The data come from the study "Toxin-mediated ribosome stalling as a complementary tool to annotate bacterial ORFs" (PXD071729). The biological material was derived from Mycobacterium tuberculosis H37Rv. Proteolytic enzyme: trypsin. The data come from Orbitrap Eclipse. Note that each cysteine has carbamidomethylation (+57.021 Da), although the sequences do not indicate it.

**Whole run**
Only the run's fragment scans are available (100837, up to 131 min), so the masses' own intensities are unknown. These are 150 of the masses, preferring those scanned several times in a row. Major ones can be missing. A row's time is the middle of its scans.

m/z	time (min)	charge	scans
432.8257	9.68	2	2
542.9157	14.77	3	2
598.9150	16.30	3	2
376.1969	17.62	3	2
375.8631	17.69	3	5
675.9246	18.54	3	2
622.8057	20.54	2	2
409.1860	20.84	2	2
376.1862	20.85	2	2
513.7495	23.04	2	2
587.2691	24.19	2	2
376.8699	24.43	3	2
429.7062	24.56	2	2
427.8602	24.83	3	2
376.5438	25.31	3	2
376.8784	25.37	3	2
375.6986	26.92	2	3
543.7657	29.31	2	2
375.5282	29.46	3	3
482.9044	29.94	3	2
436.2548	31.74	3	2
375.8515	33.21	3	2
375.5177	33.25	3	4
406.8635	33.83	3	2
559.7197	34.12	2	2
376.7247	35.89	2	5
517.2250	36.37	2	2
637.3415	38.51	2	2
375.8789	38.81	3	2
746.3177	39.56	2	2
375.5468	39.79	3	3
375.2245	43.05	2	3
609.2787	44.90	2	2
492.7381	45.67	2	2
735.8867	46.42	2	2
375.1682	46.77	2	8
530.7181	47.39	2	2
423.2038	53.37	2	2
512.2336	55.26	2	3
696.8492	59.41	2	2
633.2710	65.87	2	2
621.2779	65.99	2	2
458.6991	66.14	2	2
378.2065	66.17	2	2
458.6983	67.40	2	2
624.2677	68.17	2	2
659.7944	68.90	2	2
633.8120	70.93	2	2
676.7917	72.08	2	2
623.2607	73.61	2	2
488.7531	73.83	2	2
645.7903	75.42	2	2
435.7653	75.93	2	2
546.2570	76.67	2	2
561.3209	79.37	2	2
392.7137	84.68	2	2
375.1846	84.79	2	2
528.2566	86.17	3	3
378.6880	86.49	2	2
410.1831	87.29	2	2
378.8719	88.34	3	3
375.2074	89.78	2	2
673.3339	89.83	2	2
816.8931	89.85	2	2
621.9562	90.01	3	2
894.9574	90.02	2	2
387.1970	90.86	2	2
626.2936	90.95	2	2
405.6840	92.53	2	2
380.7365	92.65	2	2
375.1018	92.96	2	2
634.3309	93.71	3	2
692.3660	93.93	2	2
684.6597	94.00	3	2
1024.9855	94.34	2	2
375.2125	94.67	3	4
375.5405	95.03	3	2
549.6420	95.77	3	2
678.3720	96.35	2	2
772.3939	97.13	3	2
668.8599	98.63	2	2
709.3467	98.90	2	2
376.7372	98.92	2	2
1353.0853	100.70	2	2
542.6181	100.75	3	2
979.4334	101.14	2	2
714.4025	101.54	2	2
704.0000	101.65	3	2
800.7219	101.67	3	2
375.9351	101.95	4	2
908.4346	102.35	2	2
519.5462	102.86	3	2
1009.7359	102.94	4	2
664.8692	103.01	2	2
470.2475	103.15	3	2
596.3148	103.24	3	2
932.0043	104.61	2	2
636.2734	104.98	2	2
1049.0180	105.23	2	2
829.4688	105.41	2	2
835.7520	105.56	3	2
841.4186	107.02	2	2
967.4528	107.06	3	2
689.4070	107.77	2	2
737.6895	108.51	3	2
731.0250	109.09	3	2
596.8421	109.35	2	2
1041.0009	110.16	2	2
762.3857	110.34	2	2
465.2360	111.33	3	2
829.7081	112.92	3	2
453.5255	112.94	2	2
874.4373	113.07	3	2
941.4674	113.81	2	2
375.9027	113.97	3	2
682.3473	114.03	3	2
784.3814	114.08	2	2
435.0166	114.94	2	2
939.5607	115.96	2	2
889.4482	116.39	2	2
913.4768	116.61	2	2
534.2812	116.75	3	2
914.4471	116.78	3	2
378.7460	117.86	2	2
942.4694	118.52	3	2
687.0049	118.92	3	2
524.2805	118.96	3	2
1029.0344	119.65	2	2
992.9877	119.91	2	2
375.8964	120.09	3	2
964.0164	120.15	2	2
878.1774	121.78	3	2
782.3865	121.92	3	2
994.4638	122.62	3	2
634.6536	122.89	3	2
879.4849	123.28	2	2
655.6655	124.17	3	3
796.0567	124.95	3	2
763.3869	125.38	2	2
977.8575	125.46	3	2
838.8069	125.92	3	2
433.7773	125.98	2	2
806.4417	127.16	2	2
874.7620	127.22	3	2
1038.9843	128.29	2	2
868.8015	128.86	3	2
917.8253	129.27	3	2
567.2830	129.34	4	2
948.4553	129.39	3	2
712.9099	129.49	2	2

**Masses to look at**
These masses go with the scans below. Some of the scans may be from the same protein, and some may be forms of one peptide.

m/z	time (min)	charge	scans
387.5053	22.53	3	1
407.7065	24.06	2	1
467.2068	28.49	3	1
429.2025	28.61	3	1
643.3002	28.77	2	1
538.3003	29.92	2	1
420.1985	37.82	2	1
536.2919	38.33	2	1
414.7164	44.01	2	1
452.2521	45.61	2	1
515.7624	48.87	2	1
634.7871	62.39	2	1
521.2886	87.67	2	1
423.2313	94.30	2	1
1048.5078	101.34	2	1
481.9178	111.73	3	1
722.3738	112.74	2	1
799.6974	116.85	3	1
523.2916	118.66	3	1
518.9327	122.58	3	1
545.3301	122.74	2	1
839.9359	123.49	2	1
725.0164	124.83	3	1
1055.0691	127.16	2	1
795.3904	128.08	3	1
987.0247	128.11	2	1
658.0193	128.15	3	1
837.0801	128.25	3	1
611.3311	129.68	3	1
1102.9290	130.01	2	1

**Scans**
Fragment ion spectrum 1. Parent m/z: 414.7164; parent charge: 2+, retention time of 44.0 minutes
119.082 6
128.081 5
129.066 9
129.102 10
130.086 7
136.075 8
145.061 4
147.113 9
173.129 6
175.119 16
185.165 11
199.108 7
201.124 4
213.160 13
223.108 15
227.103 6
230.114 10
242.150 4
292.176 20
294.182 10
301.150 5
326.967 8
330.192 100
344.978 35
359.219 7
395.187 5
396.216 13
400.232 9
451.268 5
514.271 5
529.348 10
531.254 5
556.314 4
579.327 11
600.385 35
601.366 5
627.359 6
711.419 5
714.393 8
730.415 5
Peaks accounted for:
m/z 129.102: y1-H2O
m/z 130.086: y1-NH3
m/z 136.075: imm. Y
m/z 145.061: b2
m/z 147.113: y1
m/z 294.182: y2
m/z 556.314: y4
Best match: SGQYVFK, probability 90%
Source protein: Putative antitoxin VapB45 (vapB45, O53464)

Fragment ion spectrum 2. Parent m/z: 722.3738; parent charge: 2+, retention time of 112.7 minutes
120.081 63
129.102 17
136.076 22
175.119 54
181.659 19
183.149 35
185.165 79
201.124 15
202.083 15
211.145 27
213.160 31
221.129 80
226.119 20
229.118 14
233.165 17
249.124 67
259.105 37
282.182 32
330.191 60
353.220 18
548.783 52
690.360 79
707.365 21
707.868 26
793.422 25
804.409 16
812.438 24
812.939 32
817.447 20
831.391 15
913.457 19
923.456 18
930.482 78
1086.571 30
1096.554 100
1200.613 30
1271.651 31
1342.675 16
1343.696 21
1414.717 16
Peaks accounted for:
m/z 120.081: imm. F
m/z 175.119: y1
m/z 221.129: a2
m/z 249.124: b2
m/z 548.783: y10++
m/z 690.360: y6
m/z 1096.554: y10
Best match: TFVPATHPAFAER, probability 90%
Source protein: Polyphosphate kinase (ppk, P9WHV9)
Probable co-eluting peptide: VISNGAPLAAANGVHTFATTPR, 3+, precursor 722.39. Ions: b2 213.160, y7 793.422, y8 930.482, y10 1086.571, y11 1200.613, y12 1271.651

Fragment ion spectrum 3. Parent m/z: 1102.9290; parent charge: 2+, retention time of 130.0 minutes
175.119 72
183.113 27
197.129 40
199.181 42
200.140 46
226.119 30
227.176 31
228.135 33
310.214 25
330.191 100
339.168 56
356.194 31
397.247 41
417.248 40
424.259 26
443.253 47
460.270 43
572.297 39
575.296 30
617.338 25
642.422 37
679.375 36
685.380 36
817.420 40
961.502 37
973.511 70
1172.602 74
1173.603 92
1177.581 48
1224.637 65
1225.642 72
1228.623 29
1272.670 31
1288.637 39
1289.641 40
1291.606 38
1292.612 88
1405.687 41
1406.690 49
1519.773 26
Peaks accounted for: none made
Best match: no reliable match

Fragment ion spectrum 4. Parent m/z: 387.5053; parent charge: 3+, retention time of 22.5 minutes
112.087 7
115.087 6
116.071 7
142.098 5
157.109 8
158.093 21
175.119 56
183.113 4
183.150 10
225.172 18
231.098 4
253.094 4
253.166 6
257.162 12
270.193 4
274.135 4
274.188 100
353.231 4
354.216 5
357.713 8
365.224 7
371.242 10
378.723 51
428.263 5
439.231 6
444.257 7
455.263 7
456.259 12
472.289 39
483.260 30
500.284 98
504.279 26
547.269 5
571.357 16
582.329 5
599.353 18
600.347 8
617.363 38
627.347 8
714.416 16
Peaks accounted for:
m/z 112.087: imm. R-NH3
m/z 157.109: y1-H2O
m/z 158.093: y1-NH3
m/z 175.119: y1
m/z 253.094: b2
m/z 274.135: y4-NH3++
m/z 500.284: y4-CH4SO
Best match: DHQESLM[Oxidation]ER, probability 90%
Source protein: Polyphosphate kinase (ppk, P9WHV9)

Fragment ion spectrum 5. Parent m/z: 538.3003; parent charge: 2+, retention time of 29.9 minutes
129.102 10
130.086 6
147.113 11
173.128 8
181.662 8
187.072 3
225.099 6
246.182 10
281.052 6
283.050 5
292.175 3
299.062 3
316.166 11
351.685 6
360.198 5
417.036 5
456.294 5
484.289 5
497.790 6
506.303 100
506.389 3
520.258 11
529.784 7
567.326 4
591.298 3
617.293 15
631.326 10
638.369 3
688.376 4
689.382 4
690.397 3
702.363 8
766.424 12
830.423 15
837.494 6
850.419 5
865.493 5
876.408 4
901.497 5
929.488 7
Peaks accounted for:
m/z 129.102: y1-H2O
m/z 130.086: y1-NH3
m/z 147.113: y1
m/z 246.182: y2
m/z 316.166: b5++
m/z 351.685: b6++
m/z 456.294: a4
m/z 484.289: b4
m/z 506.303: prec-CH4SO++
m/z 529.784: prec-NH3++
m/z 567.326: b5-CH4SO
m/z 631.326: b5
m/z 638.369: b6-CH4SO
m/z 702.363: b6
m/z 766.424: b7-CH4SO
m/z 830.423: b7
m/z 865.493: b8-CH4SO
m/z 901.497: a8
m/z 929.488: b8
Best match: RVEVM[Oxidation]AQVK, probability 99%
Source protein: Polyphosphate kinase (ppk, P9WHV9)

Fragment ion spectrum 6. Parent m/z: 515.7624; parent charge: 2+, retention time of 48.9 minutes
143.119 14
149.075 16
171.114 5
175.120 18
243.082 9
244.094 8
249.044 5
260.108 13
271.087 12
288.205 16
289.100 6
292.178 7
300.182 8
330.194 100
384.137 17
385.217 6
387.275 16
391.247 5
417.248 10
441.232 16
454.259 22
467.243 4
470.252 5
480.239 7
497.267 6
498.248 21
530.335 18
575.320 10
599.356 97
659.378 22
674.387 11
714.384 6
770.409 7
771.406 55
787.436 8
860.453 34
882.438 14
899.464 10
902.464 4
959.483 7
Peaks accounted for:
m/z 175.120: y1
m/z 244.094: b3
m/z 288.205: y2
m/z 330.194: y5++
m/z 385.217: y6-H2O++
m/z 417.248: y3
m/z 530.335: y4
m/z 659.378: y5
m/z 770.409: y6-NH3
m/z 787.436: y6
m/z 902.464: y7
m/z 959.483: y8
Best match: AGDQELELR, probability 99%
Source protein: Putative antitoxin VapB45 (vapB45, O53464)
Probable co-eluting peptide: MQGDPDVLR, 2+, precursor 515.75. Ions: b2 260.108, y3 387.275, y5 599.356, y6 714.384, y7 771.406, y8 899.464

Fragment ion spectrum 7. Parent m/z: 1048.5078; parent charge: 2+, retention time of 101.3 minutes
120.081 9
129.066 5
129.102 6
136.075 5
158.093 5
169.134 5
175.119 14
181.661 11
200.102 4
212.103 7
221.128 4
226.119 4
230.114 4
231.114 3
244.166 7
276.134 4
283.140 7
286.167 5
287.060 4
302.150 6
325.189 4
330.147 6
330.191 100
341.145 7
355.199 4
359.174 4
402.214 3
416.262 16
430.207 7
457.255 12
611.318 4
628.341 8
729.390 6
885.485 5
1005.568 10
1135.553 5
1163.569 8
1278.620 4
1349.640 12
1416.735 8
Peaks accounted for:
m/z 120.081: imm. F
m/z 129.066: b2
m/z 136.075: imm. Y
m/z 158.093: y1-NH3
m/z 175.119: y1
m/z 200.102: b3
m/z 212.103: internal GAT-H2O
m/z 230.114: internal GAT
m/z 283.140: b4-H2O
m/z 341.145: internal PDQ
m/z 355.199: internal GVTP
m/z 416.262: y3
m/z 430.207: b5-H2O
m/z 611.318: y5-NH3
m/z 628.341: y5
m/z 729.390: y6
m/z 885.485: y8
m/z 1163.569: y10
m/z 1349.640: y12
Best match: AGATFQAVADDYGVTPDQLR selected as M+1, probability 98%
Source protein: Putative antitoxin VapB45 (vapB45, O53464)

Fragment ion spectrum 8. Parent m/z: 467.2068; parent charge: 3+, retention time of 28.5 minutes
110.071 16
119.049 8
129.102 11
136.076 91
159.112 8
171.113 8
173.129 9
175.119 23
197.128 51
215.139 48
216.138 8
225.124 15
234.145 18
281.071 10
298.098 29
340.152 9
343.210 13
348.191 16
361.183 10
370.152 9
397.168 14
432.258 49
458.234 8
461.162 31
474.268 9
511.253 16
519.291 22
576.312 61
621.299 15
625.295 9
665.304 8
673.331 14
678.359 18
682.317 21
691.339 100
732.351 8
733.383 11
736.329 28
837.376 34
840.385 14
Peaks accounted for:
m/z 110.071: imm. H
m/z 129.102: y1-H2O
m/z 136.076: imm. Y
m/z 234.145: y2
m/z 348.191: y3
m/z 397.168: internal CHV
m/z 461.162: b3
m/z 511.253: y4
m/z 625.295: y5
m/z 682.317: y6
m/z 840.385: y8
Best match: YCHVGTGNYNSK, probability 99%
Source protein: Polyphosphate kinase (ppk, P9WHV9)
Probable co-eluting peptide: ELDGSGTVR, 2+, precursor 467.24. Ions: y1 175.119, y4 432.258, y5 519.291, y6 576.312, y7 691.339

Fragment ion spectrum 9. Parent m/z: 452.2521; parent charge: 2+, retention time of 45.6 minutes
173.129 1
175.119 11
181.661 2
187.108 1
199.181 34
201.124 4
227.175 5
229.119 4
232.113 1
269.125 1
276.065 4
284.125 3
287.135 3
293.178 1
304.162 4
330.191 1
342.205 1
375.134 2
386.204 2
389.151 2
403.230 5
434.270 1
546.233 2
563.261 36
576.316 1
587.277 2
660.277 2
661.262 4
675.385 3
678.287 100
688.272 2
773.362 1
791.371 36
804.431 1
Peaks accounted for:
m/z 201.124: a2
m/z 229.119: b2
m/z 576.316: y5
m/z 675.385: y6
m/z 804.431: y7
Best match: VEVMAQVK, probability 90%
Source protein: Polyphosphate kinase (ppk, P9WHV9)
Probable co-eluting peptide: LLDCVER, 2+, precursor 452.73. Ions: y1 175.119, b2 227.175, y2 304.162, b3 342.205, y3 403.230, y4 563.261, y5 678.287, y6 791.371

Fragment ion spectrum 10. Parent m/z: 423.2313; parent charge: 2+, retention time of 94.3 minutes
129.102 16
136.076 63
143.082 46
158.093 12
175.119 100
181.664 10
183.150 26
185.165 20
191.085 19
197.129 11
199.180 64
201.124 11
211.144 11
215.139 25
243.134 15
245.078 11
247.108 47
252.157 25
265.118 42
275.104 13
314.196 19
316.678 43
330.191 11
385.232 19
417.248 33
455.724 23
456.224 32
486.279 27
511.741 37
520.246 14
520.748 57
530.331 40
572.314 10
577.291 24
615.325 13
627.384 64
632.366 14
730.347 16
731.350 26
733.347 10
Peaks accounted for:
m/z 158.093: y1-NH3
m/z 175.119: y1
m/z 191.085: a2
m/z 314.196: y5++
m/z 417.248: y3
m/z 530.331: y4
m/z 627.384: y5
Best match: SMPLLER, probability 95%
Source protein: Polyphosphate kinase (ppk, P9WHV9)

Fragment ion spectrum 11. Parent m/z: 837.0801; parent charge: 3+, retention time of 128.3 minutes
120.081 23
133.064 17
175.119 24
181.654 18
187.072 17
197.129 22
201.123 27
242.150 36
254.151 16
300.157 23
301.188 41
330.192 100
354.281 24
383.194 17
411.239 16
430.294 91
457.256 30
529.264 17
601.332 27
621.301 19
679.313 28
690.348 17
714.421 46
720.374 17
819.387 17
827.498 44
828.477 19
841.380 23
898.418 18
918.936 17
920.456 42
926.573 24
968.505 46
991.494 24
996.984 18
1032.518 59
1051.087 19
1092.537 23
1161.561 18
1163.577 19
Peaks accounted for:
m/z 175.119: y1
m/z 201.123: a2
m/z 383.194: b4-H2O
m/z 621.301: y5
m/z 720.374: y6
m/z 920.456: y8
m/z 991.494: y9
m/z 1092.537: y10
m/z 1163.577: y11
Best match: DLTAAANQTSAAMVATAAEVVSMER selected as M+1, probability 85%; else another sequence or form, probability 15%
Source protein: Putative envelope-preserving system protein Rv2743c (Rv2743c, I6YA50)

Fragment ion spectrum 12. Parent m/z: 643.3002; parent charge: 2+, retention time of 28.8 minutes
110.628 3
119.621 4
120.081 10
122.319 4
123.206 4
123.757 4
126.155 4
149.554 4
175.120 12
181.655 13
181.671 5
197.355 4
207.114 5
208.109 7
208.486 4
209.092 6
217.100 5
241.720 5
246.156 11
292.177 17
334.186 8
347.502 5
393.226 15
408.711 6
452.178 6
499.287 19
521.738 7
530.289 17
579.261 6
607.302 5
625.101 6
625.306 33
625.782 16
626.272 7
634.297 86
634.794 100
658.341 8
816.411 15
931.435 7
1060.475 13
Peaks accounted for:
m/z 120.081: imm. F
m/z 175.120: y1
m/z 208.109: b2-H2O
m/z 209.092: b2-NH3
m/z 246.156: y2
m/z 393.226: y3
m/z 408.711: y7++
m/z 452.178: b4-H2O
m/z 521.738: y9-H2O++
m/z 530.289: y4
m/z 579.261: y10++
m/z 634.297: prec-H2O++
m/z 634.794: prec-NH3++
m/z 658.341: y5
m/z 816.411: y7
m/z 931.435: y8
m/z 1060.475: y9
Best match: QPEDGTQHFAR, probability 99%
Source protein: Polyphosphate kinase (ppk, P9WHV9)

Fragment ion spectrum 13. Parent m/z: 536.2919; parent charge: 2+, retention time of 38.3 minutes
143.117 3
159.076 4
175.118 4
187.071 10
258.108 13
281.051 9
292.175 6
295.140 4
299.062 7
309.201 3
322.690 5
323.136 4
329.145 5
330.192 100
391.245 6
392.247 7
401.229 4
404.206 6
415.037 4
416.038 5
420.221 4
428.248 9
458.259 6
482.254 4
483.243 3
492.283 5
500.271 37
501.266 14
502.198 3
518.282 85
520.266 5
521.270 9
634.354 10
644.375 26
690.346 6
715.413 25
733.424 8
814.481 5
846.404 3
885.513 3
Peaks accounted for:
m/z 159.076: a2
m/z 175.118: y1
m/z 187.071: b2
m/z 258.108: b3
m/z 322.690: y6++
m/z 644.375: y6
m/z 715.413: y7
m/z 814.481: y8
m/z 885.513: y9
Best match: GEAVAPTATVR, probability 99%
Source protein: Diacylglycerol O-acyltransferase (tgs3, A0A655AEM3)

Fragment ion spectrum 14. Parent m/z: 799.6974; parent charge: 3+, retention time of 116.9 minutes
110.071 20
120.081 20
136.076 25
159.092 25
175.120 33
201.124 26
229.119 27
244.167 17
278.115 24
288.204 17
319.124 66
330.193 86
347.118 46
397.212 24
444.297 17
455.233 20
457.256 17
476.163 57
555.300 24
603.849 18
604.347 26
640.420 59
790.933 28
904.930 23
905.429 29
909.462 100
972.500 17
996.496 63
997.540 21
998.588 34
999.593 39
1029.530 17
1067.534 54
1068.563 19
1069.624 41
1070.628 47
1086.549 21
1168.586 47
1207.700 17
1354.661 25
Peaks accounted for:
m/z 110.071: imm. H
m/z 159.092: imm. W
m/z 175.120: y1
m/z 319.124: a2
m/z 347.118: b2
m/z 397.212: internal ELGP
m/z 455.233: y8++
m/z 476.163: b3
m/z 555.300: y5
m/z 904.930: y17++
m/z 905.429: y17++ iso1
m/z 909.462: y8
m/z 996.496: y9
m/z 1067.534: y10
m/z 1168.586: y11
m/z 1354.661: y12
Best match: CWELGPDGQWTASPQEGHSVR, probability 99%
Source protein: Polyphosphate kinase (ppk, P9WHV9)
Probable co-eluting peptide: VEVSLPADLALSNGGGCDPVGVIR, 3+, precursor 799.09. Ions: b2 229.119, y2 288.204, y4 444.297, y6 640.420, y9 972.500, y10 1029.530, y11 1086.549

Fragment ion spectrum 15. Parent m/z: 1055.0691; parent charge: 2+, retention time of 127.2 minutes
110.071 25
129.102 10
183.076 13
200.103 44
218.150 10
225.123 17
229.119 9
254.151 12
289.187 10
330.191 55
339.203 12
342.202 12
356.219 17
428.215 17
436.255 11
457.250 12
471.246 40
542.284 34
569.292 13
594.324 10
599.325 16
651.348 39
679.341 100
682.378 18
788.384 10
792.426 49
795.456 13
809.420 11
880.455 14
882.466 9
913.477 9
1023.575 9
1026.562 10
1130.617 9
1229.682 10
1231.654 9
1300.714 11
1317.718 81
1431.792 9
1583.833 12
Peaks accounted for:
m/z 110.071: imm. H
m/z 129.102: y1-H2O
m/z 218.150: y2
m/z 225.123: b2-H2O
m/z 229.119: internal LD
m/z 289.187: y3
m/z 339.203: internal IPQ
m/z 342.202: internal LLD
m/z 356.219: b3
m/z 436.255: y4
m/z 471.246: b4
m/z 542.284: b5
m/z 594.324: y6
m/z 651.348: a6
m/z 679.341: b6
m/z 792.426: b7
m/z 809.420: y8
m/z 880.455: y9
m/z 1130.617: b10
m/z 1229.682: b11
m/z 1300.714: b12
m/z 1317.718: y13
Best match: [Acetyl]-SLLDAHIPQLVASQSAFAAK, probability 99%
Source protein: ESAT-6-like protein EsxG (esxG, O53692)

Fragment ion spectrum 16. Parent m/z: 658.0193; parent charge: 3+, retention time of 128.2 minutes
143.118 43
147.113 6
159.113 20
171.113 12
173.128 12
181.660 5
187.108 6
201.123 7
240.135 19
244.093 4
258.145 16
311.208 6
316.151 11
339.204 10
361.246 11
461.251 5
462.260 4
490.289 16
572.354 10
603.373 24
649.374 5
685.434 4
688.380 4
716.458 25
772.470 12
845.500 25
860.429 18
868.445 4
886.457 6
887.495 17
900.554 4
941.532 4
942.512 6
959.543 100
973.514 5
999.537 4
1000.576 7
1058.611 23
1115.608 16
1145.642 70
Peaks accounted for:
m/z 147.113: y1
m/z 173.128: a2
m/z 201.123: b2
m/z 258.145: y2-NH3
m/z 461.251: y3
m/z 688.380: y6
m/z 860.429: y8
m/z 868.445: b9-H2O
m/z 886.457: b9
m/z 973.514: y9
m/z 999.537: b10
Best match: LSVADTGIELLGDAGVWQK, probability 90%
Source protein: Conserved protein (Rv0332, O07256)
Probable co-eluting peptide: GISVNELLETIK, 2+, precursor 658.38. Ions: b2 171.113, y3 361.246, y4 490.289, y5 603.373, y6 716.458, y7 845.500, y8 959.543, y9 1058.611, y10 1145.642

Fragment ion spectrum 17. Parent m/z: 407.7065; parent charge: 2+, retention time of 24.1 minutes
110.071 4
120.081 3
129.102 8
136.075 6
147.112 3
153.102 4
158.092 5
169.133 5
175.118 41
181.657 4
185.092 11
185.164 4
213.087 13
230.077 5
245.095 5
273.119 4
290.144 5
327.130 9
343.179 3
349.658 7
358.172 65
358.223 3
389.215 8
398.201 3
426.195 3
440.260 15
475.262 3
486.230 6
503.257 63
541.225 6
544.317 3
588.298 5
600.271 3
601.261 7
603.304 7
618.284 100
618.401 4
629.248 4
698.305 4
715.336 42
Peaks accounted for:
m/z 158.092: y1-NH3
m/z 169.133: a2
m/z 175.118: y1
m/z 185.092: internal PD-CO
m/z 213.087: internal PD
m/z 230.077: internal DN
m/z 273.119: y2-NH3
m/z 290.144: y2
m/z 327.130: internal PDN
m/z 349.658: y6-NH3++
m/z 358.172: y6++
m/z 389.215: y3
m/z 398.201: a4
m/z 426.195: b4
m/z 486.230: y4-NH3
m/z 503.257: y4
m/z 541.225: internal PDNVD
m/z 600.271: y5-H2O
m/z 601.261: y5-NH3
m/z 618.284: y5
m/z 698.305: y6-NH3
m/z 715.336: y6
Best match: VPDNVDR, probability 99%
Source protein: Polyphosphate kinase (ppk, P9WHV9)

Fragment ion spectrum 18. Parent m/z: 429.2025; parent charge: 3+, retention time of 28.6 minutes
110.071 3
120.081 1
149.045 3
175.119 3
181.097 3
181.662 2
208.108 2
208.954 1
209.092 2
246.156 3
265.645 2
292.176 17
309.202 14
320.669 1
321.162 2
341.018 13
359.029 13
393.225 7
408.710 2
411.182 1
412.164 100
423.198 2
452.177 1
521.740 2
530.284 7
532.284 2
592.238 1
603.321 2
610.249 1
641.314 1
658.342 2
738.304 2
Same neutral mass as scan 12, at another charge and at about the same time. The peaks in common include scan 12's y1, y2, y3, y4, y5 and y7++.
Peaks accounted for:
m/z 110.071: imm. H
m/z 120.081: imm. F
m/z 175.119: y1
m/z 208.108: b2-H2O
m/z 209.092: b2-NH3
m/z 246.156: y2
m/z 265.645: y4++
m/z 321.162: y5-NH3++
m/z 393.225: y3
m/z 408.710: y7++
m/z 423.198: prec-H2O+++
m/z 452.177: b4-H2O
m/z 521.740: y9-H2O++
m/z 530.284: y4
m/z 610.249: b6-H2O
m/z 641.314: y5-NH3
m/z 658.342: y5
m/z 738.304: b7-H2O
Best match: QPEDGTQHFAR, probability 99%
Source protein: Polyphosphate kinase (ppk, P9WHV9)

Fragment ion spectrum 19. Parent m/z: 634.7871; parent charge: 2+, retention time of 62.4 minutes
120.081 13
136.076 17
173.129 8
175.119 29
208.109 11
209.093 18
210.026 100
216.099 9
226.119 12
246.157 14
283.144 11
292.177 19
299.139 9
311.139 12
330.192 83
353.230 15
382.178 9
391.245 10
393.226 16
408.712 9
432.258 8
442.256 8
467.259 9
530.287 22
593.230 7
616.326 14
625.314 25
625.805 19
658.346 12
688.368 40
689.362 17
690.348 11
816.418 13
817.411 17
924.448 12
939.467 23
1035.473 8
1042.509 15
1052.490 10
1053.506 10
Compared with scan 18, the neutral mass is about 17.03 Da lighter. Recurring here: scan 18's y1, y2, y3, y4, y5 and y7++.
Peaks accounted for:
m/z 120.081: imm. F
m/z 175.119: y1
m/z 209.093: b2
m/z 246.157: y2
m/z 393.226: y3
m/z 408.712: y7++
m/z 530.287: y4
m/z 593.230: b6-H2O
m/z 658.346: y5
m/z 816.418: y7
Best match: [Gln->pyro-Glu]-QPEDGTQHFAR, probability 99%
Source protein: Polyphosphate kinase (ppk, P9WHV9)

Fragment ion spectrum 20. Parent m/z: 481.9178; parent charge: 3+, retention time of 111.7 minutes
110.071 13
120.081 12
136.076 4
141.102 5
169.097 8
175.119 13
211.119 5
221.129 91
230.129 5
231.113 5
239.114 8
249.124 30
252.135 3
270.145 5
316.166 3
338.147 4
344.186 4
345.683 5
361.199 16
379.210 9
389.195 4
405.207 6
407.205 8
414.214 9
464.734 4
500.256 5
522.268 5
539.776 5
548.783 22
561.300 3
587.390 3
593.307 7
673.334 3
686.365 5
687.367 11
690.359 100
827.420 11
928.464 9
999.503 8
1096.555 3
Same neutral mass as scan 2, in a different charge state. Shared peaks include scan 2's b2, y1, y6, y10 and y10++.
Peaks accounted for:
m/z 110.071: imm. H
m/z 120.081: imm. F
m/z 141.102: internal PA-CO
m/z 169.097: internal PA
m/z 175.119: y1
m/z 211.119: internal TH-CO
m/z 221.129: a2
m/z 231.113: b2-H2O
m/z 239.114: internal TH
m/z 249.124: b2
m/z 252.135: internal PAT-H2O
m/z 270.145: internal PAT
m/z 316.166: internal PAF
m/z 345.683: y6++
m/z 405.207: y7-H2O++
m/z 407.205: internal PATH
m/z 414.214: y7++
m/z 464.734: y8++
m/z 500.256: y9++
m/z 522.268: y4
m/z 539.776: y10-H2O++
m/z 548.783: y10++
m/z 593.307: y5
m/z 673.334: y6-NH3
m/z 690.359: y6
m/z 827.420: y7
m/z 928.464: y8
m/z 999.503: y9
m/z 1096.555: y10
Best match: TFVPATHPAFAER, probability 99%
Source protein: Polyphosphate kinase (ppk, P9WHV9)

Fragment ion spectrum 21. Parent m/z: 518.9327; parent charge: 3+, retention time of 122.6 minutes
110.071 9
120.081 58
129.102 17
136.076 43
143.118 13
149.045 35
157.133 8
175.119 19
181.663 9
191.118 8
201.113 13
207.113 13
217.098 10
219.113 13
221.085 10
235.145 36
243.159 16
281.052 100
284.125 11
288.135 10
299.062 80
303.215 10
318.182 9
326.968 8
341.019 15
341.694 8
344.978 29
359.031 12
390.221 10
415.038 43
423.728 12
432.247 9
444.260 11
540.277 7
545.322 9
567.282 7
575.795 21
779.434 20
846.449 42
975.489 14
Peaks accounted for:
m/z 110.071: imm. H
m/z 120.081: imm. F
m/z 175.119: y1
m/z 207.113: a2
m/z 217.098: b2-H2O
m/z 288.135: b3-H2O
m/z 341.694: y5++
m/z 390.221: y6++
m/z 540.277: y9++
m/z 545.322: y4
m/z 567.282: y10-NH3++
m/z 575.795: y10++
m/z 779.434: y6
Best match: FSAVAADNPHAWIR, probability 90%
Source protein: Conserved protein (Rv1867, P95148)

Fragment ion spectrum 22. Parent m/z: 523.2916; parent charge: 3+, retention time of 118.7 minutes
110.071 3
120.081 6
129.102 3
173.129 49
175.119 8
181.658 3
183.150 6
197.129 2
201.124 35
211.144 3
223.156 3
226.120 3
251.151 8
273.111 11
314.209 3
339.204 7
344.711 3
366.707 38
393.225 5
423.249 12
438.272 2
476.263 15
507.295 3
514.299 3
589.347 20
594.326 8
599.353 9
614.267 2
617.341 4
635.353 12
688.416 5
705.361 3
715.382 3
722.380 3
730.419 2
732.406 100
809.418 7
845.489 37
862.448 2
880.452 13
Against scan 15, this peptide measures about 541.27 Da lighter. The peaks in common include scan 15's y6, y8 and y9. Moved by the same mass: that scan's b7 to 251.151 (b2 here), b10 to 589.347 (b5 here), b11 to 688.416 (b6 here).
Peaks accounted for:
m/z 110.071: imm. H
m/z 120.081: imm. F
m/z 129.102: y1-H2O
m/z 201.124: y2-NH3
m/z 223.156: a2
m/z 251.151: b2
m/z 339.204: internal IPQ
m/z 344.711: b6++
m/z 438.272: internal PQLV
m/z 476.263: b4
m/z 507.295: y5
m/z 589.347: b5
m/z 594.326: y6
m/z 688.416: b6
m/z 705.361: y7-NH3
m/z 722.380: y7
m/z 809.418: y8
m/z 862.448: y9-H2O
m/z 880.452: y9
Best match: HIPQLVASQSAFAAK, probability 99%
Source protein: ESAT-6-like protein EsxG (esxG, O53692)

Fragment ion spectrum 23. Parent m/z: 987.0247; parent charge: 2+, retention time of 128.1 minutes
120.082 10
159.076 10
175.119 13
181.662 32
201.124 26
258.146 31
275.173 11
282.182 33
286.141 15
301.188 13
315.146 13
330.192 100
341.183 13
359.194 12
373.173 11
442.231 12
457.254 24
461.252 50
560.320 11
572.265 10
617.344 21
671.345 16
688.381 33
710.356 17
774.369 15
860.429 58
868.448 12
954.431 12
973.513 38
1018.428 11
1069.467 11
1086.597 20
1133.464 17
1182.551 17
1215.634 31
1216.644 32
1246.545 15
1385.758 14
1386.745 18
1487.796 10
Peaks accounted for:
m/z 159.076: internal TG
m/z 201.124: b2
m/z 258.146: y2-NH3
m/z 275.173: y2
m/z 282.182: b3-H2O
m/z 286.141: internal VAD
m/z 315.146: internal WQ
m/z 373.173: internal SVAD
m/z 461.252: y3
m/z 560.320: y4
m/z 617.344: y5
m/z 688.381: y6
m/z 860.429: y8
m/z 868.448: b9-H2O
m/z 973.513: y9
m/z 1086.597: y10
m/z 1215.634: y11
m/z 1216.644: y11 iso1
m/z 1385.758: y13
Best match: LSVADTGIELLGDAGVWQK selected as M+1, probability 99%
Source protein: Conserved protein (Rv0332, O07256)

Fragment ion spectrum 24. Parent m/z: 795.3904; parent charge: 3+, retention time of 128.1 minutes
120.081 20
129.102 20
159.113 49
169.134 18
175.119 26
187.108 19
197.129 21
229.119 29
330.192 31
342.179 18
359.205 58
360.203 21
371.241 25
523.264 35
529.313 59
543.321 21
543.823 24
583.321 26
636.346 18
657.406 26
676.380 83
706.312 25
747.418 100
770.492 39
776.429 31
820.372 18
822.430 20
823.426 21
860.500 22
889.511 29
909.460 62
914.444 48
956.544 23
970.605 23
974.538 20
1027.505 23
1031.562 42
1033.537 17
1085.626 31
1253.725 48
Peaks accounted for:
m/z 159.113: a2
m/z 175.119: y1
m/z 187.108: b2
m/z 360.203: y4
m/z 523.264: y5
m/z 636.346: y6
m/z 822.430: y7
m/z 823.426: y7 iso1
m/z 909.460: y8
Best match: SVEGGKPPPDPDDAISWLYGGAR, probability 90%
Source protein: Conserved protein (Rv0332, O07256)

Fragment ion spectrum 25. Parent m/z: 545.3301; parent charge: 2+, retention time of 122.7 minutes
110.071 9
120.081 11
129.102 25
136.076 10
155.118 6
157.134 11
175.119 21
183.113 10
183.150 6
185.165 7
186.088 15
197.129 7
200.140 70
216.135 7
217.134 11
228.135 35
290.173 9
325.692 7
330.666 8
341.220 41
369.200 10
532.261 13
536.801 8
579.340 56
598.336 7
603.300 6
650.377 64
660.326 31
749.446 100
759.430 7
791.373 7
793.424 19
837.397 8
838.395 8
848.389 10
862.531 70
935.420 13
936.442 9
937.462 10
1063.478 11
Peaks accounted for:
m/z 110.071: imm. H
m/z 175.119: y1
m/z 200.140: a2
m/z 228.135: b2
m/z 290.173: y5++
m/z 325.692: y6++
m/z 341.220: b3
m/z 579.340: y5
m/z 650.377: y6
m/z 749.446: y7
m/z 862.531: y8
Best match: NLLVAPHGIR, probability 99%
Source protein: Polyphosphate kinase (ppk, P9WHV9)

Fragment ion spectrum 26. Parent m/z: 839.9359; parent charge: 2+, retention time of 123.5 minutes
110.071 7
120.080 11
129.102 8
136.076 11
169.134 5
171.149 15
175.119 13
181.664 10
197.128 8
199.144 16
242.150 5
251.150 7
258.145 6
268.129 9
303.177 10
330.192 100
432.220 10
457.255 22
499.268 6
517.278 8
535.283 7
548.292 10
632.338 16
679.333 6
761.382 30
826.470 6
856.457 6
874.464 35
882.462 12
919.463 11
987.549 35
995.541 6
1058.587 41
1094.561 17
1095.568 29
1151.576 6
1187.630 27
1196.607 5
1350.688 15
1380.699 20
Peaks accounted for:
m/z 136.076: imm. Y
m/z 175.119: y1
m/z 242.150: b3
m/z 258.145: internal GLS
m/z 303.177: y2
m/z 432.220: y3
m/z 632.338: y5
m/z 761.382: y6
m/z 856.457: y7-H2O
m/z 874.464: y7
m/z 987.549: y8
m/z 1058.587: y9
m/z 1187.630: y10
m/z 1350.688: y11
Best match: AGLSYEALLETVEQR, probability 99%
Source protein: Diacylglycerol O-acyltransferase (tgs3, A0A655AEM3)

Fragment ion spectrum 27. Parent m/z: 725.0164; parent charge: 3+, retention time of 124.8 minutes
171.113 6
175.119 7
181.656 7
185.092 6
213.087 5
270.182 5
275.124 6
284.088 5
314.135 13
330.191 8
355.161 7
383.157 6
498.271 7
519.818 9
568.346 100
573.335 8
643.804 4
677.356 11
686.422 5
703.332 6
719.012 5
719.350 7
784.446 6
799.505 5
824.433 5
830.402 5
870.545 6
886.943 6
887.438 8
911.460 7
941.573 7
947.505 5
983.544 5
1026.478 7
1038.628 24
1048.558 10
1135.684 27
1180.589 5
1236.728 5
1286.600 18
Peaks accounted for:
m/z 175.119: y1
m/z 284.088: b3-H2O
m/z 383.157: b4-H2O
m/z 643.804: y11++
m/z 677.356: y6
m/z 703.332: y12-H2O++
m/z 719.012: prec-H2O+++
m/z 719.350: prec-NH3+++
m/z 824.433: y7
m/z 830.402: y14++
m/z 886.943: y15++
m/z 887.438: b8
m/z 911.460: y8
m/z 1026.478: y9
m/z 1286.600: y11
Best match: EGDVLVHHPYDSFSTSVQR, probability 90%
Source protein: Polyphosphate kinase (ppk, P9WHV9)
Probable co-eluting peptide: DPTPPAALLGLVER, 2+, precursor 724.91. Ions: b2 213.087, b3 314.135, y5 573.335, y6 686.422, y7 799.505, y8 870.545, y9 941.573, y10 1038.628, y11 1135.684, y12 1236.728

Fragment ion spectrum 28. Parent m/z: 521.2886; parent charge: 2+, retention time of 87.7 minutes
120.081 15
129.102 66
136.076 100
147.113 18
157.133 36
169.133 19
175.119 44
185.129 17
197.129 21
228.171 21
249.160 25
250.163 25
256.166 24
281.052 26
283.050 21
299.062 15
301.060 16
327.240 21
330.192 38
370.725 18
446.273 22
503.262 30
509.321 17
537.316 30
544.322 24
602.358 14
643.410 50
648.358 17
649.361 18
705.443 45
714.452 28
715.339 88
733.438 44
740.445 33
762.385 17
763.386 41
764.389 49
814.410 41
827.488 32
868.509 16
Compared with scan 17, the neutral mass is about 227.16 Da heavier. The peaks in common include scan 17's y1, y4 and y6.
Peaks accounted for:
m/z 175.119: y1
m/z 228.171: b2
m/z 327.240: b3
m/z 503.262: y4
m/z 715.339: y6
m/z 814.410: y7
Best match: VKVPDNVDR, probability 95%
Source protein: Polyphosphate kinase (ppk, P9WHV9)

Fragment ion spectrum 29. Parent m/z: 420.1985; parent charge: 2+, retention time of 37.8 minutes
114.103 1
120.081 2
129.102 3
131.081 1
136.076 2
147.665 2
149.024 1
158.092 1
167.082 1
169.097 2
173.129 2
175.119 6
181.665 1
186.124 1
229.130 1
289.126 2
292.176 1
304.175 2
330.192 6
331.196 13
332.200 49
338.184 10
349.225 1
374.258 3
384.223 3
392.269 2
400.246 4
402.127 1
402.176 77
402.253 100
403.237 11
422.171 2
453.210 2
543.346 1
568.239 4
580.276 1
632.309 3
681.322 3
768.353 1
Peaks accounted for:
m/z 131.081: a2
m/z 136.076: imm. Y
m/z 158.092: y1-NH3
m/z 175.119: y1
m/z 338.184: y2
m/z 453.210: y3
m/z 568.239: y4
m/z 681.322: y5
m/z 768.353: y6
Best match: ASLDDYR, probability 90%
Source protein: Diacylglycerol O-acyltransferase (tgs3, A0A655AEM3)

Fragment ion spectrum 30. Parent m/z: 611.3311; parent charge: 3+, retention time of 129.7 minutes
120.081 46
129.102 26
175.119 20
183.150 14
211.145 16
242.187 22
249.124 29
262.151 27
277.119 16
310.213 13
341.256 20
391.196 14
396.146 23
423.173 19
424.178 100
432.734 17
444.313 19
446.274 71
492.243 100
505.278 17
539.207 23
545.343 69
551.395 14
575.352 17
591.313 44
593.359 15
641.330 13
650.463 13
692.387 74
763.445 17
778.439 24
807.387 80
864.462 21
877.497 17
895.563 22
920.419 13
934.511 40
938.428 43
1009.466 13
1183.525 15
Peaks accounted for:
m/z 120.081: imm. F
m/z 175.119: y1
m/z 249.124: a2
m/z 277.119: b2
m/z 446.274: y4
m/z 545.343: y5
m/z 641.330: b6
m/z 763.445: y7
m/z 778.439: y16++
m/z 877.497: y8
m/z 934.511: y9
Best match: FEPPGIGTVGNAFVSALR, probability 90%
Source protein: Probable carboxylesterase Culp2 (cut2, P9WP41)
Probable co-eluting peptide: LKVPLVSSAMDTVTESR, 3+, precursor 611.66. Ions: b2 242.187, y2 262.151, b3 341.256, y3 391.196, y4 492.243, b5 551.395, y5 591.313, b6 650.463, y7 807.387, b9 895.563, y8 938.428, y9 1009.466, y11 1183.525

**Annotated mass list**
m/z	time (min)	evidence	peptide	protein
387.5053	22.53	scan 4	DHQESLM[Oxidation]ER	ppk
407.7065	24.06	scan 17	VPDNVDR	ppk
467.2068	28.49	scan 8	YCHVGTGNYNSK	ppk
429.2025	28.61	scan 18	QPEDGTQHFAR	ppk
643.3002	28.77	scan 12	QPEDGTQHFAR	ppk
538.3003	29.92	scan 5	RVEVM[Oxidation]AQVK	ppk
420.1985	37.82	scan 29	ASLDDYR	tgs3
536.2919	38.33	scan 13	GEAVAPTATVR	tgs3
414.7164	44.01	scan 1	SGQYVFK	vapB45
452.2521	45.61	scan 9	VEVMAQVK	ppk
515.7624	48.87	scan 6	AGDQELELR	vapB45
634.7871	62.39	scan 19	[Gln->pyro-Glu]-QPEDGTQHFAR	ppk
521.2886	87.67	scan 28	VKVPDNVDR	ppk
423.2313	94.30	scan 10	SMPLLER	ppk
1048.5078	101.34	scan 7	AGATFQAVADDYGVTPDQLR selected as M+1	vapB45
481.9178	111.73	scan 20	TFVPATHPAFAER	ppk
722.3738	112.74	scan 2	TFVPATHPAFAER	ppk
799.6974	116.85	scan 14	CWELGPDGQWTASPQEGHSVR	ppk
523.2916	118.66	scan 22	HIPQLVASQSAFAAK	esxG
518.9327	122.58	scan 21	FSAVAADNPHAWIR	Conserved protein (P95148)
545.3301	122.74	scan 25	NLLVAPHGIR	ppk
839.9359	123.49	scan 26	AGLSYEALLETVEQR	tgs3
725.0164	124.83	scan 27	EGDVLVHHPYDSFSTSVQR	ppk
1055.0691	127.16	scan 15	[Acetyl]-SLLDAHIPQLVASQSAFAAK	esxG
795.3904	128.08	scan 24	SVEGGKPPPDPDDAISWLYGGAR	Conserved protein (O07256)
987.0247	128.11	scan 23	LSVADTGIELLGDAGVWQK selected as M+1	Conserved protein (O07256)
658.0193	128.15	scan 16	LSVADTGIELLGDAGVWQK	Conserved protein (O07256)
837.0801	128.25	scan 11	DLTAAANQTSAAMVATAAEVVSMER selected as M+1	Rv2743c
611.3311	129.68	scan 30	FEPPGIGTVGNAFVSALR	cut2
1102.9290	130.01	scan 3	unknown	-

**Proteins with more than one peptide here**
- Scans 1, 6 and 7: 3 peptides of Putative antitoxin VapB45 (vapB45, O53464). These scans cover residues 2-10, 146-152 and 212-231 of its 239 residues.
- Scans 2, 4, 5, 8, 9, 10, 12, 14, 17, 18, 19, 20, 25, 27 and 28: 12 peptides of Polyphosphate kinase (ppk, P9WHV9). These scans cover residues 75-81, 211-230, 369-381, 393-411, 508-519, 558-567, 679-687 and 709-738 of its 742 residues.
- Scans 13, 26 and 29: 3 peptides of Diacylglycerol O-acyltransferase (tgs3, A0A655AEM3). These scans cover residues 35-49, 251-257 and 287-297 of its 469 residues.
- Scans 15 and 22: 2 peptides of ESAT-6-like protein EsxG (esxG, O53692). These scans cover residues 2-21 of its 97 residues.
- Scans 16, 23 and 24: 2 peptides of Conserved protein (Rv0332, O07256). These scans cover residues 75-97 and 236-254 of its 261 residues.